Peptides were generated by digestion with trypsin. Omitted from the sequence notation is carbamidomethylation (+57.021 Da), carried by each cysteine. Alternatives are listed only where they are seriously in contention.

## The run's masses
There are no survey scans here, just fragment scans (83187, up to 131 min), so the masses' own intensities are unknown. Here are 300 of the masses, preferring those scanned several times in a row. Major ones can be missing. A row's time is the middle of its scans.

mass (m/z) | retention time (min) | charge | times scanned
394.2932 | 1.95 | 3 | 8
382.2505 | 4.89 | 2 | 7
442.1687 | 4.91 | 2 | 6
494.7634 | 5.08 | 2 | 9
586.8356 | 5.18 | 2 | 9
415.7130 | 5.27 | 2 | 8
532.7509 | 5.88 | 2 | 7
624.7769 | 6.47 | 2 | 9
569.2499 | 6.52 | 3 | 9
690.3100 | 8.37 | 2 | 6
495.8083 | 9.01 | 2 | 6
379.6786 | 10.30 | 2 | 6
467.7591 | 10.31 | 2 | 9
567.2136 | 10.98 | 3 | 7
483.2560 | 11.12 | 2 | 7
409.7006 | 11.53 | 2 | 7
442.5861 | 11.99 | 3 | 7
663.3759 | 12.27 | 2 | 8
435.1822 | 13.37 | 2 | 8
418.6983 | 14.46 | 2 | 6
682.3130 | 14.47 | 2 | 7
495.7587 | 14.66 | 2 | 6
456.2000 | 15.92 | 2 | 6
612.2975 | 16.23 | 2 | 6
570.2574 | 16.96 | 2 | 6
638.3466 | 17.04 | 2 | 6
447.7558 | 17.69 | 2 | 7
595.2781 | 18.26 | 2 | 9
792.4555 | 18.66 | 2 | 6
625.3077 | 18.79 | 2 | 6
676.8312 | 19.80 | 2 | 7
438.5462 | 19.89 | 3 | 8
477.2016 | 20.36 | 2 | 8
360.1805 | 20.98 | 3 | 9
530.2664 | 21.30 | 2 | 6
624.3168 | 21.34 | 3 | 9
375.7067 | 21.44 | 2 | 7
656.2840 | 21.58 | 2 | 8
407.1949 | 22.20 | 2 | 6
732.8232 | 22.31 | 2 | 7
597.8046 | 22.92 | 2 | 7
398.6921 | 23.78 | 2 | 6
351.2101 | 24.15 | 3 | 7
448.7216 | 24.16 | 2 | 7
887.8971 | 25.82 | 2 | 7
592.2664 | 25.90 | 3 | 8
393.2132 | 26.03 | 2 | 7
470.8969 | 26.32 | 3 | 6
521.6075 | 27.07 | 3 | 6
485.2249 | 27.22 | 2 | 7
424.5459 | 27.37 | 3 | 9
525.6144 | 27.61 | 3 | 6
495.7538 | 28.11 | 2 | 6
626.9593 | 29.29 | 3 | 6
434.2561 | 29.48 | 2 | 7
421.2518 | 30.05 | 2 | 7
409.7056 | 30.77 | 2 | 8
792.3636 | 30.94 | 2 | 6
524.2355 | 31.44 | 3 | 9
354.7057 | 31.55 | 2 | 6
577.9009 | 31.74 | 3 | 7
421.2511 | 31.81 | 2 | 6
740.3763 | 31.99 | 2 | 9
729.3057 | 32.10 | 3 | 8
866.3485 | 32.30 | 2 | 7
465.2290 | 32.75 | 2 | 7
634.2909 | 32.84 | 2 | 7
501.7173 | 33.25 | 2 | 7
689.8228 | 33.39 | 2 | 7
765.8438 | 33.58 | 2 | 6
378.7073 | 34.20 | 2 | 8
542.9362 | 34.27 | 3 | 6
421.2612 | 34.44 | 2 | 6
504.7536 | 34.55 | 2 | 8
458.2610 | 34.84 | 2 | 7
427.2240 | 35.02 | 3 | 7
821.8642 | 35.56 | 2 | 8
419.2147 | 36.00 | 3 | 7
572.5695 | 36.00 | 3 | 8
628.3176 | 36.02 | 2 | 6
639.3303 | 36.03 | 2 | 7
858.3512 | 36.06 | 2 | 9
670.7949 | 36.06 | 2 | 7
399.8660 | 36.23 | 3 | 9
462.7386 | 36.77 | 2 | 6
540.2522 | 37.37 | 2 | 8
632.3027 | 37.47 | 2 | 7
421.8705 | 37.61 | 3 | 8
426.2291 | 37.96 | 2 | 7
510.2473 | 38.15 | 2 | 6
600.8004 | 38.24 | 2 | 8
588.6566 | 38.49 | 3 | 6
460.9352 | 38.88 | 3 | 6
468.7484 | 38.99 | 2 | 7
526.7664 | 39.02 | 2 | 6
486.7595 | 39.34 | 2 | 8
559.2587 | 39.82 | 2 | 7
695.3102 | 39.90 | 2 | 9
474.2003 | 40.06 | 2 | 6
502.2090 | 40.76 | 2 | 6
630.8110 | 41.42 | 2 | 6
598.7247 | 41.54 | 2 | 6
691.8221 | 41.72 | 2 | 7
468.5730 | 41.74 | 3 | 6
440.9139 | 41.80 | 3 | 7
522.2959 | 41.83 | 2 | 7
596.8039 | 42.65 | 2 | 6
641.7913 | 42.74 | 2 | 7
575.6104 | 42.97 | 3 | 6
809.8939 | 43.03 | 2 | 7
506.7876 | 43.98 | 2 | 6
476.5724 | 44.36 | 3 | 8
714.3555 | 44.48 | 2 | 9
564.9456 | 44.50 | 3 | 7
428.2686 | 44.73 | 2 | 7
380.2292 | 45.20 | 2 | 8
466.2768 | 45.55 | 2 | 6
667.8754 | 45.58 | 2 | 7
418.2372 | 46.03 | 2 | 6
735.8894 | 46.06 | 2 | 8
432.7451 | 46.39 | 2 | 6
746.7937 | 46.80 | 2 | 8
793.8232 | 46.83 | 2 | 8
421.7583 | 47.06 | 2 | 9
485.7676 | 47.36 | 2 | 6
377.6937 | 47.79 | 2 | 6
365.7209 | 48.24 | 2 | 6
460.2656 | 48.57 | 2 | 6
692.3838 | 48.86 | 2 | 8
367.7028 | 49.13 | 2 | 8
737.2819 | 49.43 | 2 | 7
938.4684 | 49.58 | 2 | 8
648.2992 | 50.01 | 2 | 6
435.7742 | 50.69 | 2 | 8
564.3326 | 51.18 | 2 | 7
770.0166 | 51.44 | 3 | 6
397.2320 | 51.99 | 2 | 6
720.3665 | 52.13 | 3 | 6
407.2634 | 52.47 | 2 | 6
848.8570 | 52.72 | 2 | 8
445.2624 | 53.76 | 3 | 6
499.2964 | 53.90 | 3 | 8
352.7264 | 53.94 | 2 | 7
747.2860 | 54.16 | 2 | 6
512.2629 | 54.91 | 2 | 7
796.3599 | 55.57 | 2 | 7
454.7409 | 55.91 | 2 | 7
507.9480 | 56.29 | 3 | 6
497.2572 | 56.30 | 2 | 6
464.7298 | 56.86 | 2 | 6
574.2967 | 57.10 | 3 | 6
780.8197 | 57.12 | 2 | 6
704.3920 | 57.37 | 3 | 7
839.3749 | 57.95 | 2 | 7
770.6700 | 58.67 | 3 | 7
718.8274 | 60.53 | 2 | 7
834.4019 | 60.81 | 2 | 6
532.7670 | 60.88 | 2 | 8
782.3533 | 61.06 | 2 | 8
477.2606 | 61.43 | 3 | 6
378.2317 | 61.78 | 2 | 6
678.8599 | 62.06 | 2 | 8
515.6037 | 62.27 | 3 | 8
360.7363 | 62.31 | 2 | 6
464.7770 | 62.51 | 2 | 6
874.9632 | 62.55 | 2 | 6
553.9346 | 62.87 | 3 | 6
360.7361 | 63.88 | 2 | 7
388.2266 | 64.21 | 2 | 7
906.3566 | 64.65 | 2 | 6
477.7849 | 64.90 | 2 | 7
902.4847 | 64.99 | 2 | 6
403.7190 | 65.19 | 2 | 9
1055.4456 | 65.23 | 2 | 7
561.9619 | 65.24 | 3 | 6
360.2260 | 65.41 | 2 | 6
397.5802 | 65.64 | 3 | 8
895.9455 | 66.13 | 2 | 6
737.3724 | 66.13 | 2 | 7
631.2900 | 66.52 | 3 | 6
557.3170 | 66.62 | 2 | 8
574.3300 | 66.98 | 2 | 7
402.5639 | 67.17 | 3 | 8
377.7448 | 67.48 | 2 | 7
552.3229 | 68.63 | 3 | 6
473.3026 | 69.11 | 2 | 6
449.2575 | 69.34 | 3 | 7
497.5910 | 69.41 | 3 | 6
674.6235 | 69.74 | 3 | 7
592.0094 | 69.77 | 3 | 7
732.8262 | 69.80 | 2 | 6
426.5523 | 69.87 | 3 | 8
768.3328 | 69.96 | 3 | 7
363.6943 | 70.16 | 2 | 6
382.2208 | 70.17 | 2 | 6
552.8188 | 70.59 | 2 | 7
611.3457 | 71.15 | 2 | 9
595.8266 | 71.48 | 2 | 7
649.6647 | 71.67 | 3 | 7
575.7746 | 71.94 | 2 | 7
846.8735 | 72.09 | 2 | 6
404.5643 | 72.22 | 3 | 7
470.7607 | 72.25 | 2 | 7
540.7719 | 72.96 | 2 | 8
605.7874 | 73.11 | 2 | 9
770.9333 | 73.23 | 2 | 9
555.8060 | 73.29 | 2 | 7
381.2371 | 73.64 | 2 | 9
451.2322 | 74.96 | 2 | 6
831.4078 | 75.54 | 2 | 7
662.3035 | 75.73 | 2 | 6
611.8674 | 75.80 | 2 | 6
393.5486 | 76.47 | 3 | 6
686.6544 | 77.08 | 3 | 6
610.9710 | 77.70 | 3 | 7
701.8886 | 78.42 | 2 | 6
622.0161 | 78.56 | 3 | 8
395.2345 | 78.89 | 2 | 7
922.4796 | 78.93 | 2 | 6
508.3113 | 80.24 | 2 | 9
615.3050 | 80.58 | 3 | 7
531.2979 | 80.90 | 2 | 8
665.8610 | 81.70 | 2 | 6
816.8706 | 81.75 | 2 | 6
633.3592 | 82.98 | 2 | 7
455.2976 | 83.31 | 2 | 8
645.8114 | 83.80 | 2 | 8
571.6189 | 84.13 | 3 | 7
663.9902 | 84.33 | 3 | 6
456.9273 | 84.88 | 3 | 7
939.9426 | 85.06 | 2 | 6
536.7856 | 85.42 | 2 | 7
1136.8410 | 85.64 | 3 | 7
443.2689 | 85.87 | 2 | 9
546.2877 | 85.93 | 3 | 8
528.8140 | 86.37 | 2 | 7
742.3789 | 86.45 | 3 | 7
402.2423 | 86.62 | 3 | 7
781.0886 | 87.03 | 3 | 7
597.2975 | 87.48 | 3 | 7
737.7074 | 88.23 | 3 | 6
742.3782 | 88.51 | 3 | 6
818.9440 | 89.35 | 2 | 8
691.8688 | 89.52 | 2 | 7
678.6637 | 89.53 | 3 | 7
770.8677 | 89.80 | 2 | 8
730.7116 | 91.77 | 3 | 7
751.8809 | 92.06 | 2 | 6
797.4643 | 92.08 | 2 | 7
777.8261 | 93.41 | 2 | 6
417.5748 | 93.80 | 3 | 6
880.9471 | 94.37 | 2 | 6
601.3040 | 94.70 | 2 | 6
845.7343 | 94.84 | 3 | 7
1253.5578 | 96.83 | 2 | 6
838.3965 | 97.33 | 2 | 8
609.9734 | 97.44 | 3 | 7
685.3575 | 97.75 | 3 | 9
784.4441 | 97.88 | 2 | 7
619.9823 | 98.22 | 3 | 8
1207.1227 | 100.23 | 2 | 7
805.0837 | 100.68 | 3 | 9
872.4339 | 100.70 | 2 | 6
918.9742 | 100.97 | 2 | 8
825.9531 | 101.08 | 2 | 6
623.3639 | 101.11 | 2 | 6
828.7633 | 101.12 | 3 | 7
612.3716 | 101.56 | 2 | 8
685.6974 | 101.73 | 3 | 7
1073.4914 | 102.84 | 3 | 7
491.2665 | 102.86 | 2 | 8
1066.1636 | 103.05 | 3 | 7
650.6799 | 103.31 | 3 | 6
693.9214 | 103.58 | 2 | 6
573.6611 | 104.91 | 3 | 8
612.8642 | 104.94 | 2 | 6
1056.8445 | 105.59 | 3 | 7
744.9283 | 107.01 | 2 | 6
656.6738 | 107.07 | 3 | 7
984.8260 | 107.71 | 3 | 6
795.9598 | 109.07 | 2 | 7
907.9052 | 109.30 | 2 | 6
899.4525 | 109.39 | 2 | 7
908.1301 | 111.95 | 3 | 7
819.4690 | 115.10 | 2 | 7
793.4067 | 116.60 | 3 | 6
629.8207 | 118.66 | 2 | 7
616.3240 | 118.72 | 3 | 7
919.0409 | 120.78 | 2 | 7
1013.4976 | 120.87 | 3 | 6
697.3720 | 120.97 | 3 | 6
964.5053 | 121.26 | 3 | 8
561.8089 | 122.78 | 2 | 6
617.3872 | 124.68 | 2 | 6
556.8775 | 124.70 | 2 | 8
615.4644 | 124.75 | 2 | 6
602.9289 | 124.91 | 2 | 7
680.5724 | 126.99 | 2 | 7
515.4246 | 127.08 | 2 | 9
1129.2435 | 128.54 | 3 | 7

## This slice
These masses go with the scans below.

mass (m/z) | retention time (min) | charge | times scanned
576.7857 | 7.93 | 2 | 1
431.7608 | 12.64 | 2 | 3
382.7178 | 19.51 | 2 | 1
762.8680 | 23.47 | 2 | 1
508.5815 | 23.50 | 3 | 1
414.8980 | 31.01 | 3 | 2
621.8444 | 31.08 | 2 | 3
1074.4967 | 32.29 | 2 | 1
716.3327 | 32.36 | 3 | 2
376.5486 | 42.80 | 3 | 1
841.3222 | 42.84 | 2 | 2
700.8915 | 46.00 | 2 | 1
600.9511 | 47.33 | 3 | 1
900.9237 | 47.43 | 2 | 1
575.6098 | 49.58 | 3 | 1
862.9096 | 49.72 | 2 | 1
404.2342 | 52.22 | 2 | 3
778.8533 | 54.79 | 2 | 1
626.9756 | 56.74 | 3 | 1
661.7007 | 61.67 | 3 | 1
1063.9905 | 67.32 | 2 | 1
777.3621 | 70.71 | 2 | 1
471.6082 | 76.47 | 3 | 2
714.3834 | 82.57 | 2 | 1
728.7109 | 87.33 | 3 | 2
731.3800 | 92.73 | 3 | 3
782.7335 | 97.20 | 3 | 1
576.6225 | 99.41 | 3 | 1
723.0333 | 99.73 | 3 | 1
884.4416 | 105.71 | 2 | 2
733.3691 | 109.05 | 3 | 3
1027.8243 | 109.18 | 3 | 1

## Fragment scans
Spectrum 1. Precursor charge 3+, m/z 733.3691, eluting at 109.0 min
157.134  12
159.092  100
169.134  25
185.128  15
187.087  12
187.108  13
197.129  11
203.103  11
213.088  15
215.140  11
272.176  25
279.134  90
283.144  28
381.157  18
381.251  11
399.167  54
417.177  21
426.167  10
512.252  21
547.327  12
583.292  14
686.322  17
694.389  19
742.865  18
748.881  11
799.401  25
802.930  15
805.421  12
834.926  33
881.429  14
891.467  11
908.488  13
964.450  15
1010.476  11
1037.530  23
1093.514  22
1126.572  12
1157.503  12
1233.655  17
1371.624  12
Fragment matches: 159.092 [immonium W], 279.134 [y2], 399.167 [b3-H2O], 799.401 [y13++], 417.177 [b3], 512.252 [b4-H2O], 742.865 [y12++], 686.322 [y11++], 185.128 [int(LA)], 213.088 [b2-H2O], 583.292 [b5-H2O], 881.429 [y7], 1371.624 [y11], 1157.503 [y9], 157.134 [int(LA-CO)], 203.103 [a2], 891.467 [y15++], 197.129 [int(LT-H2O)], 215.140 [int(LT)], 1010.476 [y8]
Possible identities: {"ETWLALLTIM(ox)EHTLNHPY": "99%"}

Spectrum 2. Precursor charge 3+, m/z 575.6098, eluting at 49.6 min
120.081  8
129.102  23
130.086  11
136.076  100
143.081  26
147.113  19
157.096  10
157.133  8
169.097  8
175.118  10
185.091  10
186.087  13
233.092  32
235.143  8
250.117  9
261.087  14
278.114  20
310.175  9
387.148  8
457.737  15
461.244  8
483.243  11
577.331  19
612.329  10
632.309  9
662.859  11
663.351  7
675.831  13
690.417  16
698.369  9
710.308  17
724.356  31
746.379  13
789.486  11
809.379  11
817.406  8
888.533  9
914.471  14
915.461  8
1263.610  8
Fragment matches: 136.076 [immonium Y], 724.356 [y13++], 129.102 [y1-H2O], 278.114 [b2], 147.113 [y1], 261.087 [b2-NH3], 675.831 [y12++], 483.243 [y13+++], 130.086 [y1-NH3], 157.096 [int(PS-CO)], 185.091 [int(PS)], 632.309 [y11++], 250.117 [a2], 310.175 [y2], 387.148 [int(PSSD)], 1263.610 [y11]
Possible identities: {"YNPSSDTATHVELYK": "90%"}

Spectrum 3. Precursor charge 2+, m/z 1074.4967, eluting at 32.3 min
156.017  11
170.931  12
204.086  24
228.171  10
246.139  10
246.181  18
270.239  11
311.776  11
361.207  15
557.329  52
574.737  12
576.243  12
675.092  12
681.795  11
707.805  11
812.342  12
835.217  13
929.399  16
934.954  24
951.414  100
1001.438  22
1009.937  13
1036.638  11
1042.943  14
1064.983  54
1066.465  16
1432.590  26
Fragment matches: 951.414 [b17++], 1064.983 [precursor-H2O++], 557.329 [y5], 1432.590 [b12], 934.954 [y17++], 246.181 [y2], 361.207 [y3], 707.805 [b12-H2O++], 228.171 [y2-H2O]
Possible identities: {"YDSTHGTFRHDDGTPVDVK with an M+1 precursor": "90%"}

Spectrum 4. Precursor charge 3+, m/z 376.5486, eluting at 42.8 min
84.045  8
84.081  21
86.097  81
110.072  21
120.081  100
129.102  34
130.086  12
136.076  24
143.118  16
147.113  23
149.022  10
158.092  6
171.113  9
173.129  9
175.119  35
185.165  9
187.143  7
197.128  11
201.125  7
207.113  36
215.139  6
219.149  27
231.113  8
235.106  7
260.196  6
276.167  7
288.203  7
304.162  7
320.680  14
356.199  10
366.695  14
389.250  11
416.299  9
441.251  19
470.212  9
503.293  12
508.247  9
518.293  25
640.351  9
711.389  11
Fragment matches: 120.081 [immonium F], 86.097 [immonium L/I], 175.119 [y1], 219.149 [a2], 110.072 [immonium H], 441.251 [y8++], 143.118 [int(GL-CO)], 320.680 [y5++], 503.293 [y4], 389.250 [y3], 197.128 [int(TL-H2O)], 711.389 [y6], 356.199 [y6++], 171.113 [int(GL)], 640.351 [y5], 304.162 [b3], 288.203 [y2], 187.143 [int(TL-CO)], 215.139 [int(TL)], 158.092 [y1-NH3]
Possible identities: {"FVGLAHNTLR": "99%"}

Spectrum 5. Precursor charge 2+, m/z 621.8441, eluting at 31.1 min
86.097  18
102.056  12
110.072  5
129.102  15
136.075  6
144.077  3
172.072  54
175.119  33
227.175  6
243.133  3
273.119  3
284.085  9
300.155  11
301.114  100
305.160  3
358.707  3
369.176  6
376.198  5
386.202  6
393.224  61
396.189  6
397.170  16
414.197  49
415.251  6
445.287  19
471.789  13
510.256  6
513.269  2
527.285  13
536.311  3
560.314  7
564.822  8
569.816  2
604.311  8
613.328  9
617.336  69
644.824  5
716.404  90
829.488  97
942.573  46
Fragment matches: 301.114 [b3], 829.488 [y8], 716.404 [y7], 617.336 [y6], 172.072 [b2], 414.197 [b4], 942.573 [y9], 175.119 [y1], 445.287 [y4], 86.097 [immonium L/I], 397.170 [b4-NH3], 527.285 [b5], 471.789 [y9++], 102.056 [immonium E], 300.155 [int(GEI)], 284.085 [b3-NH3], 613.328 [precursor-NH3++], 564.822 [y11++], 560.314 [y5], 415.251 [y8++], 510.256 [b5-NH3], 227.175 [int(II)], 386.202 [a4], 396.189 [b4-H2O], 358.707 [y7++], 144.077 [a2], 536.311 [y10++], 273.119 [a3], 243.133 [int(EI)]
Possible identities: {"NGEIIVGDAAKR": "99%"}

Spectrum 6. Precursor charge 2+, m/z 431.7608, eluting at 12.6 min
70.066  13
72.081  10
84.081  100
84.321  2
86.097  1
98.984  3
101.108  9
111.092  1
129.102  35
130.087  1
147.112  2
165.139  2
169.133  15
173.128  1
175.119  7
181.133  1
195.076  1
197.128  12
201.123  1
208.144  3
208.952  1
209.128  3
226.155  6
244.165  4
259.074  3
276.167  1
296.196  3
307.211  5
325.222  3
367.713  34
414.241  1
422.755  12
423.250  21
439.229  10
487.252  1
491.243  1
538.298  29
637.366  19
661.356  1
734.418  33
Fragment matches: 84.081 [immonium K-NH3], 367.713 [y6++], 734.418 [y6], 538.298 [y4], 423.250 [precursor-NH3++], 637.366 [y5], 169.133 [int(PV-CO)], 70.066 [immonium P], 197.128 [int(PV)], 422.755 [precursor-H2O++], 439.229 [y3], 72.081 [immonium V], 101.108 [a1], 175.119 [y1], 226.155 [b2], 307.211 [b3-H2O], 325.222 [b3], 296.196 [int(PVV)], 208.144 [b2-H2O], 209.128 [b2-NH3], 276.167 [y2]
Possible identities: {"KPVVYTR": "99%"}

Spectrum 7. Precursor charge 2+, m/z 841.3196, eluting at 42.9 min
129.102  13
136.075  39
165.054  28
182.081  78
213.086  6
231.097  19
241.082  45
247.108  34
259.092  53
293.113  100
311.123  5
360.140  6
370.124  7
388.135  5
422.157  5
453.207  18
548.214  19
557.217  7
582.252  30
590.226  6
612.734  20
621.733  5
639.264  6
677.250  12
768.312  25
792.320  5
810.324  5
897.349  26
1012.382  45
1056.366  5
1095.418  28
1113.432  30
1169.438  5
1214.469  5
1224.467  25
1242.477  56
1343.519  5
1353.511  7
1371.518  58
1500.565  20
Fragment matches: 293.113 [y2-H2O], 182.081 [y1], 1371.518 [b12], 1242.477 [b11], 259.092 [int(EE)], 241.082 [int(EE-H2O)], 1012.382 [b9], 136.075 [immonium Y], 1113.432 [b10], 582.252 [b5], 1095.418 [b10-H2O], 897.349 [b8], 1224.467 [b11-H2O], 768.312 [b7], 1500.565 [b13], 612.734 [b11-H2O++], 548.214 [b10-H2O++], 231.097 [int(TE)], 453.207 [b4], 677.250 [b12-H2O++], 557.217 [b10++], 370.124 [int(EEE-H2O)], 1353.511 [b12-H2O], 639.264 [b6], 360.140 [int(TEE)], 213.086 [int(TE-H2O)], 621.733 [b11++], 311.123 [y2], 388.135 [int(EEE)], 422.157 [y3-H2O], 1343.519 [a12]
Possible identities: {"SDIHEGEEDTEEEY": "99%"}

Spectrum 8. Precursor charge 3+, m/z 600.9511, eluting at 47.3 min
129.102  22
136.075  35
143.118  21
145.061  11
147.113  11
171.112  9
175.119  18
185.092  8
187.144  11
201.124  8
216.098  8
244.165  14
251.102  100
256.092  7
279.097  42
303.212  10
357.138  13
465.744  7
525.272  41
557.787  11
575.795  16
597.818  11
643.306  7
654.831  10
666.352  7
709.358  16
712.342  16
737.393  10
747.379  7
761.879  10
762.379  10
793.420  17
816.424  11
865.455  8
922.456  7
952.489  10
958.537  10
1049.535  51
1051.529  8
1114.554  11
Fragment matches: 251.102 [a2], 1049.535 [y10], 279.097 [b2], 525.272 [y10++], 136.075 [immonium Y], 175.119 [y1], 712.342 [y14++], 575.795 [y11++], 145.061 [int(SG)], 737.393 [y6], 654.831 [y13++], 762.379 [y15++ M+1], 303.212 [y2], 761.879 [y15++], 952.489 [y9], 865.455 [y8], 216.098 [int(SGA)], 185.092 [int(PS)], 666.352 [y5]
Possible identities: {"DYVDGTTPSGAAAYEKR": "99%"}

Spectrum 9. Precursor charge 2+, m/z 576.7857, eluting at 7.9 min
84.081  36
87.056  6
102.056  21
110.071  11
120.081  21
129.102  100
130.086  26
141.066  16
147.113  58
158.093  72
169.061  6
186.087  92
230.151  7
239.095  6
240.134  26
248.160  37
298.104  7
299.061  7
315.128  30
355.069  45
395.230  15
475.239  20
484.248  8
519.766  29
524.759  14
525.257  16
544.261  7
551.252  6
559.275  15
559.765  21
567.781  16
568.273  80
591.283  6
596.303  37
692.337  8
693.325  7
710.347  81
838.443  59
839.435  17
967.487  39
Fragment matches: 129.102 [y1-H2O], 186.087 [b2], 710.347 [y7], 568.273 [precursor-NH3++], 158.093 [a2], 838.443 [y8], 147.113 [y1], 967.487 [y9], 596.303 [y6], 248.160 [y2], 84.081 [immonium K-NH3], 315.128 [b3], 519.766 [y10++], 130.086 [y1-NH3], 102.056 [immonium E], 120.081 [immonium F], 475.239 [y9-H2O++], 567.781 [precursor-H2O++], 395.230 [y3], 484.248 [y9++], 692.337 [y7-H2O], 693.325 [y7-NH3], 230.151 [y2-H2O], 298.104 [b3-NH3], 169.061 [b2-NH3], 87.056 [a1]
Possible identities: {"NAEKNGGSFTK": "99%"}

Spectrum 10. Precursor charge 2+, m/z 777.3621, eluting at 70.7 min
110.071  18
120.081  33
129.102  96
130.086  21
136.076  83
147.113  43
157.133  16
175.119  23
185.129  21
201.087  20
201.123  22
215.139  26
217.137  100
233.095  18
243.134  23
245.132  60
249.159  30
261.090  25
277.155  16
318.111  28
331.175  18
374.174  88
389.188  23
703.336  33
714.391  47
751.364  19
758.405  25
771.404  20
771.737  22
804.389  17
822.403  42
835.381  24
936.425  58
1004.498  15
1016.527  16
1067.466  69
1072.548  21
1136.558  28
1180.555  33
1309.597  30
Fragment matches: 217.137 [a2], 129.102 [y1-H2O], 374.174 [b3], 1067.466 [y10], 245.132 [b2], 936.425 [y9], 147.113 [y1], 703.336 [y13-NH3++], 1180.555 [y11], 1309.597 [y12], 215.139 [int(LE-CO)], 243.134 [int(LE)], 201.123 [y2-NH3], 130.086 [y1-NH3], 201.087 [int(AE)]
Possible identities: {"MLEIMSNE(me)AESSAK": "15%", "MLEIMSNEAE(me)SSAK": "15%"}

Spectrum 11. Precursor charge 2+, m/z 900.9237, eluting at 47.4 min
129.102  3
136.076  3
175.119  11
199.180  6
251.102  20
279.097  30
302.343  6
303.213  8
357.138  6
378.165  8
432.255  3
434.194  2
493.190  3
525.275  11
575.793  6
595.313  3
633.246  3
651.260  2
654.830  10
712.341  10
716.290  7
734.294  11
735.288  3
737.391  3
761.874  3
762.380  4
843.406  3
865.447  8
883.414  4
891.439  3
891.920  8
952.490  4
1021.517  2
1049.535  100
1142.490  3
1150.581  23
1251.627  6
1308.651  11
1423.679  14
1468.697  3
Same neutral mass as scan 8, in a different charge state and at about the same time. Shared peaks include that scan's y8, y9, y10, y10++, y11++, y13++, y14++ and y15++.
Fragment matches: 1049.535 [y10], 279.097 [b2], 1150.581 [y11], 251.102 [a2], 1423.679 [y14], 734.294 [b7-H2O], 1308.651 [y13], 175.119 [y1], 525.275 [y10++], 654.830 [y13++], 712.341 [y14++], 378.165 [b3], 303.213 [y2], 865.447 [y8], 891.920 [precursor-H2O++], 1251.627 [y12], 575.793 [y11++], 762.380 [y15++ M+1], 952.490 [y9], 595.313 [y4], 633.246 [b6-H2O], 843.406 [y16++], 737.391 [y6], 493.190 [b4], 136.076 [immonium Y], 761.874 [y15++], 432.255 [y3], 651.260 [b6]
Possible identities: {"DYVDGTTPSGAAAYEKR": "99%"}

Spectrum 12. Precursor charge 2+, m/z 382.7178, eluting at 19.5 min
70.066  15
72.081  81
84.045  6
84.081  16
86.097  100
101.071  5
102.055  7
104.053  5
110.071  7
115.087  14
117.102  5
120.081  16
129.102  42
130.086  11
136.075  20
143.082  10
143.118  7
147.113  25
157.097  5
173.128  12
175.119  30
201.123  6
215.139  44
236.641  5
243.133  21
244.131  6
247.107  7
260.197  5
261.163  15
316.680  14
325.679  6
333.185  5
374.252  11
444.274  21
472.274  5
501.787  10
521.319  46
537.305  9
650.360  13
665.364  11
Fragment matches: 72.081 [immonium V], 129.102 [a2], 147.113 [y1], 84.081 [immonium K-NH3], 120.081 [immonium F], 665.364 [y6], 130.086 [y1-NH3], 537.305 [y4], 333.185 [y6++], 157.097 [b2]
Possible identities: {"VGADKFK": "65%"}

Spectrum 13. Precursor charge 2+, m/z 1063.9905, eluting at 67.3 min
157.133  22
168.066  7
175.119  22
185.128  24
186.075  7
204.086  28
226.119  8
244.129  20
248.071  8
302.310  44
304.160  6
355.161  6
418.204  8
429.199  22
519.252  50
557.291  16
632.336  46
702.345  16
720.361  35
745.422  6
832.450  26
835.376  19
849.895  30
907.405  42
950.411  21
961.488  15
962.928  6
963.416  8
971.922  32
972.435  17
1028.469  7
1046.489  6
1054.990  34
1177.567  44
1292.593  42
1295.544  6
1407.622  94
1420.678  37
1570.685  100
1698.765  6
Fragment matches: 1570.685 [y13], 1407.622 [y12], 519.252 [y4], 632.336 [y5], 1177.567 [y10], 907.405 [y15++], 1292.593 [y11], 720.361 [b6], 1054.990 [precursor-H2O++], 971.922 [y16++], 849.895 [y14++], 832.450 [y7], 185.128 [b2], 429.199 [b4], 175.119 [y1], 157.133 [a2], 950.411 [b8], 244.129 [int(DK)], 835.376 [b7], 557.291 [b5], 702.345 [b6-H2O], 961.488 [y8], 963.416 [y16-NH3++], 418.204 [y3], 1028.469 [y17++], 745.422 [y6], 304.160 [y2], 1698.765 [y14], 962.928 [y16-H2O++]
Possible identities: {"ALEDKYDDDTESIITNER": "99%"}

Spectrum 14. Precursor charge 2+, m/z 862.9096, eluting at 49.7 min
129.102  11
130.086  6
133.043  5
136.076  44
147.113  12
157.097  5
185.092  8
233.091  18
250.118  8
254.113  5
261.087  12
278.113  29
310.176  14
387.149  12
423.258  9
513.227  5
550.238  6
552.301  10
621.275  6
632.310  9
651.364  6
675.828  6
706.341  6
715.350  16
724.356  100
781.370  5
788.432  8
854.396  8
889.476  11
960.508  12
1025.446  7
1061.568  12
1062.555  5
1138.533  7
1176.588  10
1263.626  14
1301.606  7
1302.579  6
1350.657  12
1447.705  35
The same neutral mass as scan 2, in a different charge state and at about the same time. Recurring here: that scan's b2, y1, y2, y11, y11++, y12++ and y13++.
Fragment matches: 724.356 [y13++], 136.076 [immonium Y], 1447.705 [y13], 278.113 [b2], 715.350 [y13-H2O++], 310.176 [y2], 1263.626 [y11], 387.149 [int(PSSD)], 1061.568 [y9], 960.508 [y8], 147.113 [y1], 261.087 [b2-NH3], 1350.657 [y12], 129.102 [y1-H2O], 889.476 [y7], 1176.588 [y10], 552.301 [y4], 632.310 [y11++], 423.258 [y3], 185.092 [int(PS)], 250.118 [a2], 854.396 [precursor-NH3++], 788.432 [y6], 675.828 [y12++], 651.364 [y5], 130.086 [y1-NH3], 1302.579 [b12], 781.370 [y14++], 157.097 [int(PS-CO)]
Possible identities: {"YNPSSDTATHVELYK": "99%"}

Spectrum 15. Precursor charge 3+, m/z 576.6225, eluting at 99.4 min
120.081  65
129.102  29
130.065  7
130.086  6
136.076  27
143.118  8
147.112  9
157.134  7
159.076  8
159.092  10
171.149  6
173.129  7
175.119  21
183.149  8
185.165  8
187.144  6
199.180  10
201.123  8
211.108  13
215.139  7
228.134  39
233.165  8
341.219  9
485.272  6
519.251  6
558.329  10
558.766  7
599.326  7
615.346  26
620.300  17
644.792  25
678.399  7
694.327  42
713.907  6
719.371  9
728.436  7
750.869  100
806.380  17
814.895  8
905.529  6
Fragment matches: 750.869 [y13++], 120.081 [immonium F], 694.327 [y12++], 228.134 [b2], 644.792 [y11++], 175.119 [y1], 806.380 [y14-NH3++], 620.300 [y5], 211.108 [b2-NH3], 341.219 [b3], 719.371 [y6], 201.123 [int(VT)], 814.895 [y14++], 558.766 [y9++], 173.129 [int(VT-CO)], 519.251 [y4]
Possible identities: {"VQLVGDDLFVTNTER with a sodium ion in place of a proton (+21.982 Da) (unlocalised)": "90%"}

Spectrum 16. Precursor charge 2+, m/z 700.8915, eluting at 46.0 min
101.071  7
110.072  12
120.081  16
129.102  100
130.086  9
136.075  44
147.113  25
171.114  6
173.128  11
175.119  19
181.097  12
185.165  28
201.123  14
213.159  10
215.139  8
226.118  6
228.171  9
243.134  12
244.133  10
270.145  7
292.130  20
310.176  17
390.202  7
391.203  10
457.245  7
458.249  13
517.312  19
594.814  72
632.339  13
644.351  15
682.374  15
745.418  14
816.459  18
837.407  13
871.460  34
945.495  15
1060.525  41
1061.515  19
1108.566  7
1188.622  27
Fragment matches: 594.814 [y11++], 1060.525 [y10], 185.165 [a2], 1188.622 [y11], 517.312 [y5], 175.119 [y1], 816.459 [y8], 644.351 [y12++], 945.495 [y9], 745.418 [y7], 632.339 [y6], 213.159 [b2]
Possible identities: {"IVKDEAIDVSGVR": "99%"}

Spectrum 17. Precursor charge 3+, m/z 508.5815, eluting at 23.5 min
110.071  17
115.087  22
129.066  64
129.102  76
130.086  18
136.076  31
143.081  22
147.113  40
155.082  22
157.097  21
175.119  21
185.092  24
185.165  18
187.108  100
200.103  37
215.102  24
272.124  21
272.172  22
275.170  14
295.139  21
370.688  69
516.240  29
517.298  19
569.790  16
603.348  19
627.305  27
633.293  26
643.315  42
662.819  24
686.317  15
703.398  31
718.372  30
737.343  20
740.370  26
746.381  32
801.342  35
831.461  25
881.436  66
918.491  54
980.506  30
Fragment matches: 129.102 [y1-H2O], 881.436 [y8], 129.066 [b2], 147.113 [y1], 200.103 [b3], 136.076 [immonium Y], 980.506 [y9], 718.372 [y7], 627.305 [y12++], 662.819 [y13++], 603.348 [y6], 130.086 [y1-NH3], 569.790 [y11++]
Possible identities: {"GAAADGTVYDAEGAKK": "99%"}

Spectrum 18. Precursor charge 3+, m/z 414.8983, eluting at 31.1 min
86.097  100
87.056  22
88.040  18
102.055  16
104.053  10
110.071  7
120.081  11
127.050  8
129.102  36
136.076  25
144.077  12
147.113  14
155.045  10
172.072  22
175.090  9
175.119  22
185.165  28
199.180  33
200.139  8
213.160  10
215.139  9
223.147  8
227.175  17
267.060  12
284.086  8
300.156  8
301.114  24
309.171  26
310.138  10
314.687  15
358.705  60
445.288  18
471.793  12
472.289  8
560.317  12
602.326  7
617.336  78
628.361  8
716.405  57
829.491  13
Same neutral mass as scan 5, in a different charge state and at about the same time. The peaks in common include scan 5's y1, y4, y5, y6, y7, y7++, y8 and y9++.
Fragment matches: 86.097 [immonium L/I], 617.336 [y6], 358.705 [y7++], 716.405 [y7], 199.180 [int(II-CO)], 185.165 [int(IV-CO)], 309.171 [y6++], 301.114 [b3], 87.056 [a1], 172.072 [b2], 175.119 [y1], 88.040 [immonium D], 445.288 [y4], 227.175 [int(II)], 102.055 [immonium E], 829.491 [y8], 471.793 [y9++], 560.317 [y5], 144.077 [a2], 155.045 [b2-NH3], 213.160 [int(IV)], 300.156 [int(GEI)], 223.147 [y4++], 284.086 [b3-NH3], 200.139 [int(AK)]
Possible identities: {"NGEIIVGDAAKR": "99%"}

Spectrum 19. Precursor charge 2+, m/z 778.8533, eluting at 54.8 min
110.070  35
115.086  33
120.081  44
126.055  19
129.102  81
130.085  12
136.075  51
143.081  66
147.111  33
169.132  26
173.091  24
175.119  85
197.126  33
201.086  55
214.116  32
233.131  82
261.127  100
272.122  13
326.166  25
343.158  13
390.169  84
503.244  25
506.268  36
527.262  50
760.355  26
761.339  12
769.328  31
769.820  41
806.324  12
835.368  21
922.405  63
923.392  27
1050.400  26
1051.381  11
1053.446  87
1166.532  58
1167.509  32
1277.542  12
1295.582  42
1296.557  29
Fragment matches: 261.127 [b2], 1053.446 [y10], 390.169 [b3], 233.131 [a2], 129.102 [y1-H2O], 922.405 [y9], 1166.532 [y11], 1295.582 [y12], 197.126 [b2-CH4SO], 147.111 [y1], 503.244 [b4], 835.368 [b7], 130.085 [y1-NH3], 1277.542 [y12-H2O]
Possible identities: {"M(ox)LEIMSNEAESSAK with an M+1 precursor": "90%"}

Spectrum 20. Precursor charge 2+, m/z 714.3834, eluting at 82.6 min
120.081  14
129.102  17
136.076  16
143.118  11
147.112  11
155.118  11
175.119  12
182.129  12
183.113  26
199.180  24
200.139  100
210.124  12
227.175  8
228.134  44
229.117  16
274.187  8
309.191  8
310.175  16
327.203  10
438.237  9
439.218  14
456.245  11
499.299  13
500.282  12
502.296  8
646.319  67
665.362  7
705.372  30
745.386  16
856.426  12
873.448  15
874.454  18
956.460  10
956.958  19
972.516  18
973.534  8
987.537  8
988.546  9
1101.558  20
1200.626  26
Fragment matches: 200.139 [a2], 646.319 [y5], 228.134 [b2], 705.372 [precursor-H2O++], 1200.626 [y10], 1101.558 [y9], 972.516 [y8], 129.102 [y1-H2O], 745.386 [y6], 229.117 [int(VE)], 310.175 [b3-NH3], 873.448 [y7], 439.218 [b4-NH3], 856.426 [y7-NH3], 210.124 [b2-H2O], 456.245 [b4], 147.112 [y1], 327.203 [b3], 438.237 [b4-H2O], 309.191 [b3-H2O], 665.362 [b6-H2O]
Possible identities: {"QVVEVQVPESWK": "99%"}

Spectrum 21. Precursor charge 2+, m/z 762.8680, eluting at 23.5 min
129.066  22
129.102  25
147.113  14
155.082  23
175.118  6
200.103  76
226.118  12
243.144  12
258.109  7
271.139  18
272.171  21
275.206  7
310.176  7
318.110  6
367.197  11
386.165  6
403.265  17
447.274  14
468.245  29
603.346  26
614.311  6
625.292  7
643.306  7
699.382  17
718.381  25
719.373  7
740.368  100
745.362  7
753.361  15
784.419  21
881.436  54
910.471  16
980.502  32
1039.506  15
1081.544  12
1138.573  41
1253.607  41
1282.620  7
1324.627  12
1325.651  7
Fragment matches: 200.103 [b3], 881.436 [y8], 1138.573 [y11], 1253.607 [y12], 980.502 [y9], 603.346 [y6], 129.102 [y1-H2O], 718.381 [y7], 129.066 [b2], 271.139 [b4], 403.265 [y4], 753.361 [precursor-H2O++], 147.113 [y1], 1324.627 [y13], 243.144 [a4], 1081.544 [y10], 643.306 [b8], 625.292 [b8-H2O], 258.109 [int(AAD)], 275.206 [y2], 386.165 [b5]
Possible identities: {"GAAADGTVYDAEGAKK with an M+1 precursor": "99%"}

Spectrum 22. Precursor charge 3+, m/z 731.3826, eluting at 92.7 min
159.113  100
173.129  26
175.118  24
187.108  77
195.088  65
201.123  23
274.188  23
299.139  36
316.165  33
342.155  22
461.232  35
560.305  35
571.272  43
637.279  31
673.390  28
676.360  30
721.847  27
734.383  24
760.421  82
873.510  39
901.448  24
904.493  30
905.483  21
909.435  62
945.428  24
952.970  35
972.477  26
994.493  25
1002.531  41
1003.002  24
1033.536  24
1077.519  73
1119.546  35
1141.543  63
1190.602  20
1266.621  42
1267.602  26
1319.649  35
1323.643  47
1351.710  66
Fragment matches: 760.421 [y7], 1077.519 [b10], 909.435 [b8], 873.510 [y8], 1319.649 [b12], 560.305 [y5], 461.232 [y4], 673.390 [y6], 173.129 [a2], 201.123 [b2], 1190.602 [b11]
Possible identities: {"TVVEHVEDPALEISLVDAQK": "90%"}

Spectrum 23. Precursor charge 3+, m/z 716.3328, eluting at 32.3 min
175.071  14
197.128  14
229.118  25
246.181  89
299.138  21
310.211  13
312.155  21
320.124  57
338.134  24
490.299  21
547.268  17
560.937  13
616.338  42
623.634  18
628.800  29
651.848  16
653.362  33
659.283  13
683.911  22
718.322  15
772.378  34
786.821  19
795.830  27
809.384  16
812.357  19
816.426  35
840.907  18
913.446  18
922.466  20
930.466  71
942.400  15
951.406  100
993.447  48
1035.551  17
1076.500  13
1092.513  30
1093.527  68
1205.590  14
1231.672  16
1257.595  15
Fragment matches: 951.406 [b17++], 246.181 [y2], 772.378 [y14++], 795.830 [b14++], 338.134 [a3], 312.155 [int(PVD)], 786.821 [b14-H2O++], 840.907 [y15++], 623.634 [y17+++], 942.400 [b17-H2O++], 659.283 [b11++]
Possible identities: {"YDSTHGTFRHDDGTPVDVK": "90%"}
Apparently also in the isolation window: KAPVLIQTSM(ox)GAAK [z=2] - 809.384 [y8], 922.466 [y9], 1035.551 [y10], 1231.672 [y12]

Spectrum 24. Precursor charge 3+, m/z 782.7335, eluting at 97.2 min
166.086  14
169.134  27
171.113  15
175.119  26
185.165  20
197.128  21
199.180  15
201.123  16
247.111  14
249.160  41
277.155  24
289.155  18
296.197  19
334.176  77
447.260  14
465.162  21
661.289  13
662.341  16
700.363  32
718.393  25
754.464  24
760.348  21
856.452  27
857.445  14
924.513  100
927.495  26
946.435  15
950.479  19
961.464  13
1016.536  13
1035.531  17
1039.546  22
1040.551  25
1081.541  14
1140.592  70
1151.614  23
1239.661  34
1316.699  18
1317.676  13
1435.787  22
Fragment matches: 924.513 [y8], 334.176 [b3], 1140.592 [y10], 1239.661 [y11], 1040.551 [y9 M+1], 718.393 [y13++], 1435.787 [y13], 1039.546 [y9], 465.162 [int(YGED)], 950.479 [y17++], 296.197 [int(PVV)], 171.113 [b2], 447.260 [b4]
Possible identities: {"GLYIYGEDPVVTDPDTTHIIK": "90%"}

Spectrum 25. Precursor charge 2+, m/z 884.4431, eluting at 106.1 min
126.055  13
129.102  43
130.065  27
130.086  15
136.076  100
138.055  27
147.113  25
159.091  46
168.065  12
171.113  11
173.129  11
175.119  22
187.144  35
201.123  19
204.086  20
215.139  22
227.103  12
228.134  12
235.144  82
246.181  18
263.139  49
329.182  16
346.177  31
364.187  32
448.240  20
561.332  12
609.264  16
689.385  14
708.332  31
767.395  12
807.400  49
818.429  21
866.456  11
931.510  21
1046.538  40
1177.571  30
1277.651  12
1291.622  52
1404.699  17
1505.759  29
Fragment matches: 136.076 [immonium Y], 235.144 [a2], 1291.622 [y11], 263.139 [b2], 129.102 [y1-H2O], 1046.538 [y9], 187.144 [int(TL-CO)], 364.187 [b3], 346.177 [b3-H2O], 1177.571 [y10], 1505.759 [y13], 147.113 [y1], 215.139 [int(TL)], 818.429 [y7], 931.510 [y8], 448.240 [y4], 201.123 [int(VT)], 246.181 [y2], 1404.699 [y12], 329.182 [int(TLN)], 130.086 [y1-NH3], 689.385 [y6], 228.134 [int(LN)], 173.129 [int(VT-CO)]
Possible identities: {"YVTLNMDLEQLSDVK": "99%"}

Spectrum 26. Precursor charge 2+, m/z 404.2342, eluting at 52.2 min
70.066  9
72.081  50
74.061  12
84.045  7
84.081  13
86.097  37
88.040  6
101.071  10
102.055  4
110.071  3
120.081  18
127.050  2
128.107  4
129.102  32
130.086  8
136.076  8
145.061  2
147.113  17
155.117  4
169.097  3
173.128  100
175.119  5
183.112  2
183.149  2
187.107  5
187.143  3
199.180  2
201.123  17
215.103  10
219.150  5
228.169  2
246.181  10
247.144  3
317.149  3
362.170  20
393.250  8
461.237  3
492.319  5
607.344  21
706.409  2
Fragment matches: 173.128 [a2], 72.081 [immonium V], 129.102 [y1-H2O], 607.344 [y5], 362.170 [int(DVF)], 120.081 [immonium F], 201.123 [b2], 147.113 [y1], 84.081 [immonium K-NH3], 74.061 [a1], 246.181 [y2], 215.103 [int(VD)], 130.086 [y1-NH3], 393.250 [y3], 88.040 [immonium D], 187.107 [int(VD-CO)], 492.319 [y4], 219.150 [int(VF-CO)], 461.237 [int(VDVF)], 247.144 [int(VF)], 228.169 [y2-H2O], 183.112 [b2-H2O], 706.409 [y6]
Possible identities: {"TVDVFVK": "98%"}

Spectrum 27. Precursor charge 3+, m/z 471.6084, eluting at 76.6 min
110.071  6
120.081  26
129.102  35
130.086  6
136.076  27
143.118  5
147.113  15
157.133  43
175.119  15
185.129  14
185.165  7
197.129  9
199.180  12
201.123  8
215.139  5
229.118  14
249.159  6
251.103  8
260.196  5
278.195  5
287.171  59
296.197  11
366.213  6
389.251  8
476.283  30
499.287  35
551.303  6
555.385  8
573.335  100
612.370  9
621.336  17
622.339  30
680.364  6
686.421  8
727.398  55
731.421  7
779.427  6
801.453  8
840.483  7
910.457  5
Fragment matches: 573.335 [y5], 287.171 [y5++], 727.398 [b7], 499.287 [b5], 476.283 [y4], 175.119 [y1], 229.118 [int(ID)], 612.370 [b6], 197.129 [int(TL-H2O)], 801.453 [y7], 201.123 [int(ID-CO)], 686.421 [y6], 389.251 [y3], 840.483 [b8], 215.139 [int(TL)]
Possible identities: {"KEAGIIDLPSTLR": "99%"}

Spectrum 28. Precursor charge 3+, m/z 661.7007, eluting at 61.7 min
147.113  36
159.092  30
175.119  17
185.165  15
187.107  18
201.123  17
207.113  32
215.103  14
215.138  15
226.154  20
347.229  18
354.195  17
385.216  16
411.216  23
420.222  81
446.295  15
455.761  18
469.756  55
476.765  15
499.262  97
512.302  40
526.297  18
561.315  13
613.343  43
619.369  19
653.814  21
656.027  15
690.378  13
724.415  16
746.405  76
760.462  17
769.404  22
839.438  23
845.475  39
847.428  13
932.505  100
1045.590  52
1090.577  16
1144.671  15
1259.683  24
Fragment matches: 932.505 [y9], 499.262 [b4], 420.222 [b7++], 746.405 [y7], 469.756 [b8++], 1045.590 [y10], 845.475 [y8], 147.113 [y1], 1259.683 [y12], 839.438 [b7], 411.216 [b7-H2O++], 769.404 [b14++], 226.154 [int(PK)], 347.229 [y3], 187.107 [int(SV)], 526.297 [b9++], 201.123 [int(LS)], 354.195 [b6-NH3++], 385.216 [b3], 724.415 [b6], 215.138 [y4-NH3++], 446.295 [y4], 656.027 [precursor-NH3+++], 215.103 [int(DV)]
Possible identities: {"RVENPKDVLSVGQDVTVK": "99%"}

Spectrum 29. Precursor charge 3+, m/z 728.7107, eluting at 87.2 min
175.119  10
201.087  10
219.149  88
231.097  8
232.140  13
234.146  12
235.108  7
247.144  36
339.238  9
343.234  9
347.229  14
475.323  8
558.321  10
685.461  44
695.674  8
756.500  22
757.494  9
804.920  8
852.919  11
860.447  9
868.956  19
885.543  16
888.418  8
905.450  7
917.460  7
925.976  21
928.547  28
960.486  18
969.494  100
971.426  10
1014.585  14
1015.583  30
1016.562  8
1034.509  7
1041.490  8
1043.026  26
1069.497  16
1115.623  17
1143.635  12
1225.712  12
Fragment matches: 969.494 [y19++], 219.149 [a2], 685.461 [y6], 247.144 [b2], 1043.026 [y20++], 756.500 [y7], 925.976 [y18++], 868.956 [y17++], 960.486 [y19-H2O++], 1115.623 [y10], 1069.497 [b11], 885.543 [y8], 1014.585 [y9], 347.229 [y3], 234.146 [y2], 558.321 [y10++], 201.087 [int(EA)], 343.234 [y6++], 860.447 [y17-NH3++], 339.238 [int(PLK)], 804.920 [y15++], 231.097 [int(TE)], 475.323 [y4], 1034.509 [y20-NH3++], 235.108 [int(FS)], 917.460 [y18-NH3++]
Possible identities: {"VFSNGADLSGVTEEAPLKLSK and a sodium ion in place of a proton (+21.982 Da), position not fixed by the fragments": "90%"}

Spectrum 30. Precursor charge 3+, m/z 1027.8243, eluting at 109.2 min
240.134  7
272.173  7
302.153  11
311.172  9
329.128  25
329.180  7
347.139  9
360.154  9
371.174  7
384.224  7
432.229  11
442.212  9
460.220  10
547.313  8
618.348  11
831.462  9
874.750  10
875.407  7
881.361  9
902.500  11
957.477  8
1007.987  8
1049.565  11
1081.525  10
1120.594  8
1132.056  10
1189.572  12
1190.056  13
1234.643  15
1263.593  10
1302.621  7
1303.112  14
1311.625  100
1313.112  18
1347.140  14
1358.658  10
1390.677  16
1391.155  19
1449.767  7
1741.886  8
Fragment matches: 1311.625 [y24++], 1390.677 [y26++], 1234.643 [y12], 1347.140 [y25++], 1303.112 [y24-NH3++], 1189.572 [y22++], 432.229 [a5], 1049.565 [y10], 902.500 [y9], 618.348 [y6], 302.153 [b3], 1132.056 [y21++], 460.220 [b5], 1081.525 [y20++], 360.154 [int(PFD)], 831.462 [y8], 442.212 [b5-H2O], 1007.987 [y19++], 957.477 [y18++], 1741.886 [y16], 1120.594 [y11], 547.313 [y5], 1449.767 [y14], 371.174 [b4-H2O], 1302.621 [y24-H2O++], 329.180 [int(GLSA)]
Possible identities: {"MGLSAPFDTFTGDYESKNAFANVASELAK": "99%"}

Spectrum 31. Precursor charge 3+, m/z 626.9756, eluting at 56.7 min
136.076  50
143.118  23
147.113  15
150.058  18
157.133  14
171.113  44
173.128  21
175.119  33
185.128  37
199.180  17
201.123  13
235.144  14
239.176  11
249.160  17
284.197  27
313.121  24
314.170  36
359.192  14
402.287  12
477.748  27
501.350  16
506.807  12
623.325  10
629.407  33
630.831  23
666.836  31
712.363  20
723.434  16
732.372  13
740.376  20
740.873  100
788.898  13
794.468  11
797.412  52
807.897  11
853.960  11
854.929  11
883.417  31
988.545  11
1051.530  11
Fragment matches: 171.113 [b2], 629.407 [y5], 175.119 [y1], 883.417 [y15++], 666.836 [y11++], 143.118 [a2], 740.376 [y12++], 501.350 [y4], 402.287 [y3], 623.325 [y10++]
Possible identities: {"IGDNFSNDCNIQVVKR": "99%"}

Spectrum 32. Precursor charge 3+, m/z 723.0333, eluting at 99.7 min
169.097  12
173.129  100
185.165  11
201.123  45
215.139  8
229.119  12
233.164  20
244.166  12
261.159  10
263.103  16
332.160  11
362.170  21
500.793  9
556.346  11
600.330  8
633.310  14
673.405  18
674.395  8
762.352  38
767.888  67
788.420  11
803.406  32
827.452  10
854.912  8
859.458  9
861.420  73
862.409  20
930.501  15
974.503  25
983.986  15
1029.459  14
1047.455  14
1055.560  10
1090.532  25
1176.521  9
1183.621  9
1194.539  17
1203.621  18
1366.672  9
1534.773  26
Fragment matches: 173.129 [a2], 767.888 [y14++], 201.123 [b2], 803.406 [y15++], 1534.773 [y14], 1090.532 [y10], 362.170 [int(VFD)], 1203.621 [y11], 673.405 [y6], 263.103 [int(FD)], 983.986 [y18++], 930.501 [y9], 169.097 [int(AP)], 788.420 [y7], 332.160 [int(PAY)], 859.458 [y8], 1366.672 [y12]
Possible identities: {"TVFDVAPAYLCAADGAELRK": "99%"}

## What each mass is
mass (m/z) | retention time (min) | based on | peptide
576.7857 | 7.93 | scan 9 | NAEKNGGSFTK
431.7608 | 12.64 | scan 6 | KPVVYTR
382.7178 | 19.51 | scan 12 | VGADKFK (uncertain)
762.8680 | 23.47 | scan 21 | GAAADGTVYDAEGAKK with an M+1 precursor
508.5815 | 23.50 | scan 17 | GAAADGTVYDAEGAKK
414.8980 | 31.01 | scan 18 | NGEIIVGDAAKR
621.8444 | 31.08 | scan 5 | NGEIIVGDAAKR
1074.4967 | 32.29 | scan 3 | YDSTHGTFRHDDGTPVDVK with an M+1 precursor
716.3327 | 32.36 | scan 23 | YDSTHGTFRHDDGTPVDVK
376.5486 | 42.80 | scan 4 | FVGLAHNTLR
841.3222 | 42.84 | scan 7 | SDIHEGEEDTEEEY
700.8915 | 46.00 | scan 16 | IVKDEAIDVSGVR
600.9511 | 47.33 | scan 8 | DYVDGTTPSGAAAYEKR
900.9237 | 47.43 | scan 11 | DYVDGTTPSGAAAYEKR
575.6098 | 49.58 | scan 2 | YNPSSDTATHVELYK
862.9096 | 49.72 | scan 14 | YNPSSDTATHVELYK
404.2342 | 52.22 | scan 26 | TVDVFVK
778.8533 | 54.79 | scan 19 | M(ox)LEIMSNEAESSAK with an M+1 precursor
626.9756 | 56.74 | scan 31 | IGDNFSNDCNIQVVKR
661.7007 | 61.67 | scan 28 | RVENPKDVLSVGQDVTVK
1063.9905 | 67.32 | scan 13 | ALEDKYDDDTESIITNER
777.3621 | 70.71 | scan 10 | MLEIMSNE(me)AESSAK (only a guess)
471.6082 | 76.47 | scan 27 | KEAGIIDLPSTLR
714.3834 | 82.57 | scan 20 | QVVEVQVPESWK
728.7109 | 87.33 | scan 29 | VFSNGADLSGVTEEAPLKLSK and a sodium ion in place of a proton (+21.982 Da), position not fixed by the fragments
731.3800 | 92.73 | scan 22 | TVVEHVEDPALEISLVDAQK
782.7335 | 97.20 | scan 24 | GLYIYGEDPVVTDPDTTHIIK
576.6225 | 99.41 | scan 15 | VQLVGDDLFVTNTER + a sodium ion in place of a proton (+21.982 Da) (site open)
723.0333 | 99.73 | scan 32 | TVFDVAPAYLCAADGAELRK
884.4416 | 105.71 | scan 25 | YVTLNMDLEQLSDVK
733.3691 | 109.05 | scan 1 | ETWLALLTIM(ox)EHTLNHPY
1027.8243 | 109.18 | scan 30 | MGLSAPFDTFTGDYESKNAFANVASELAK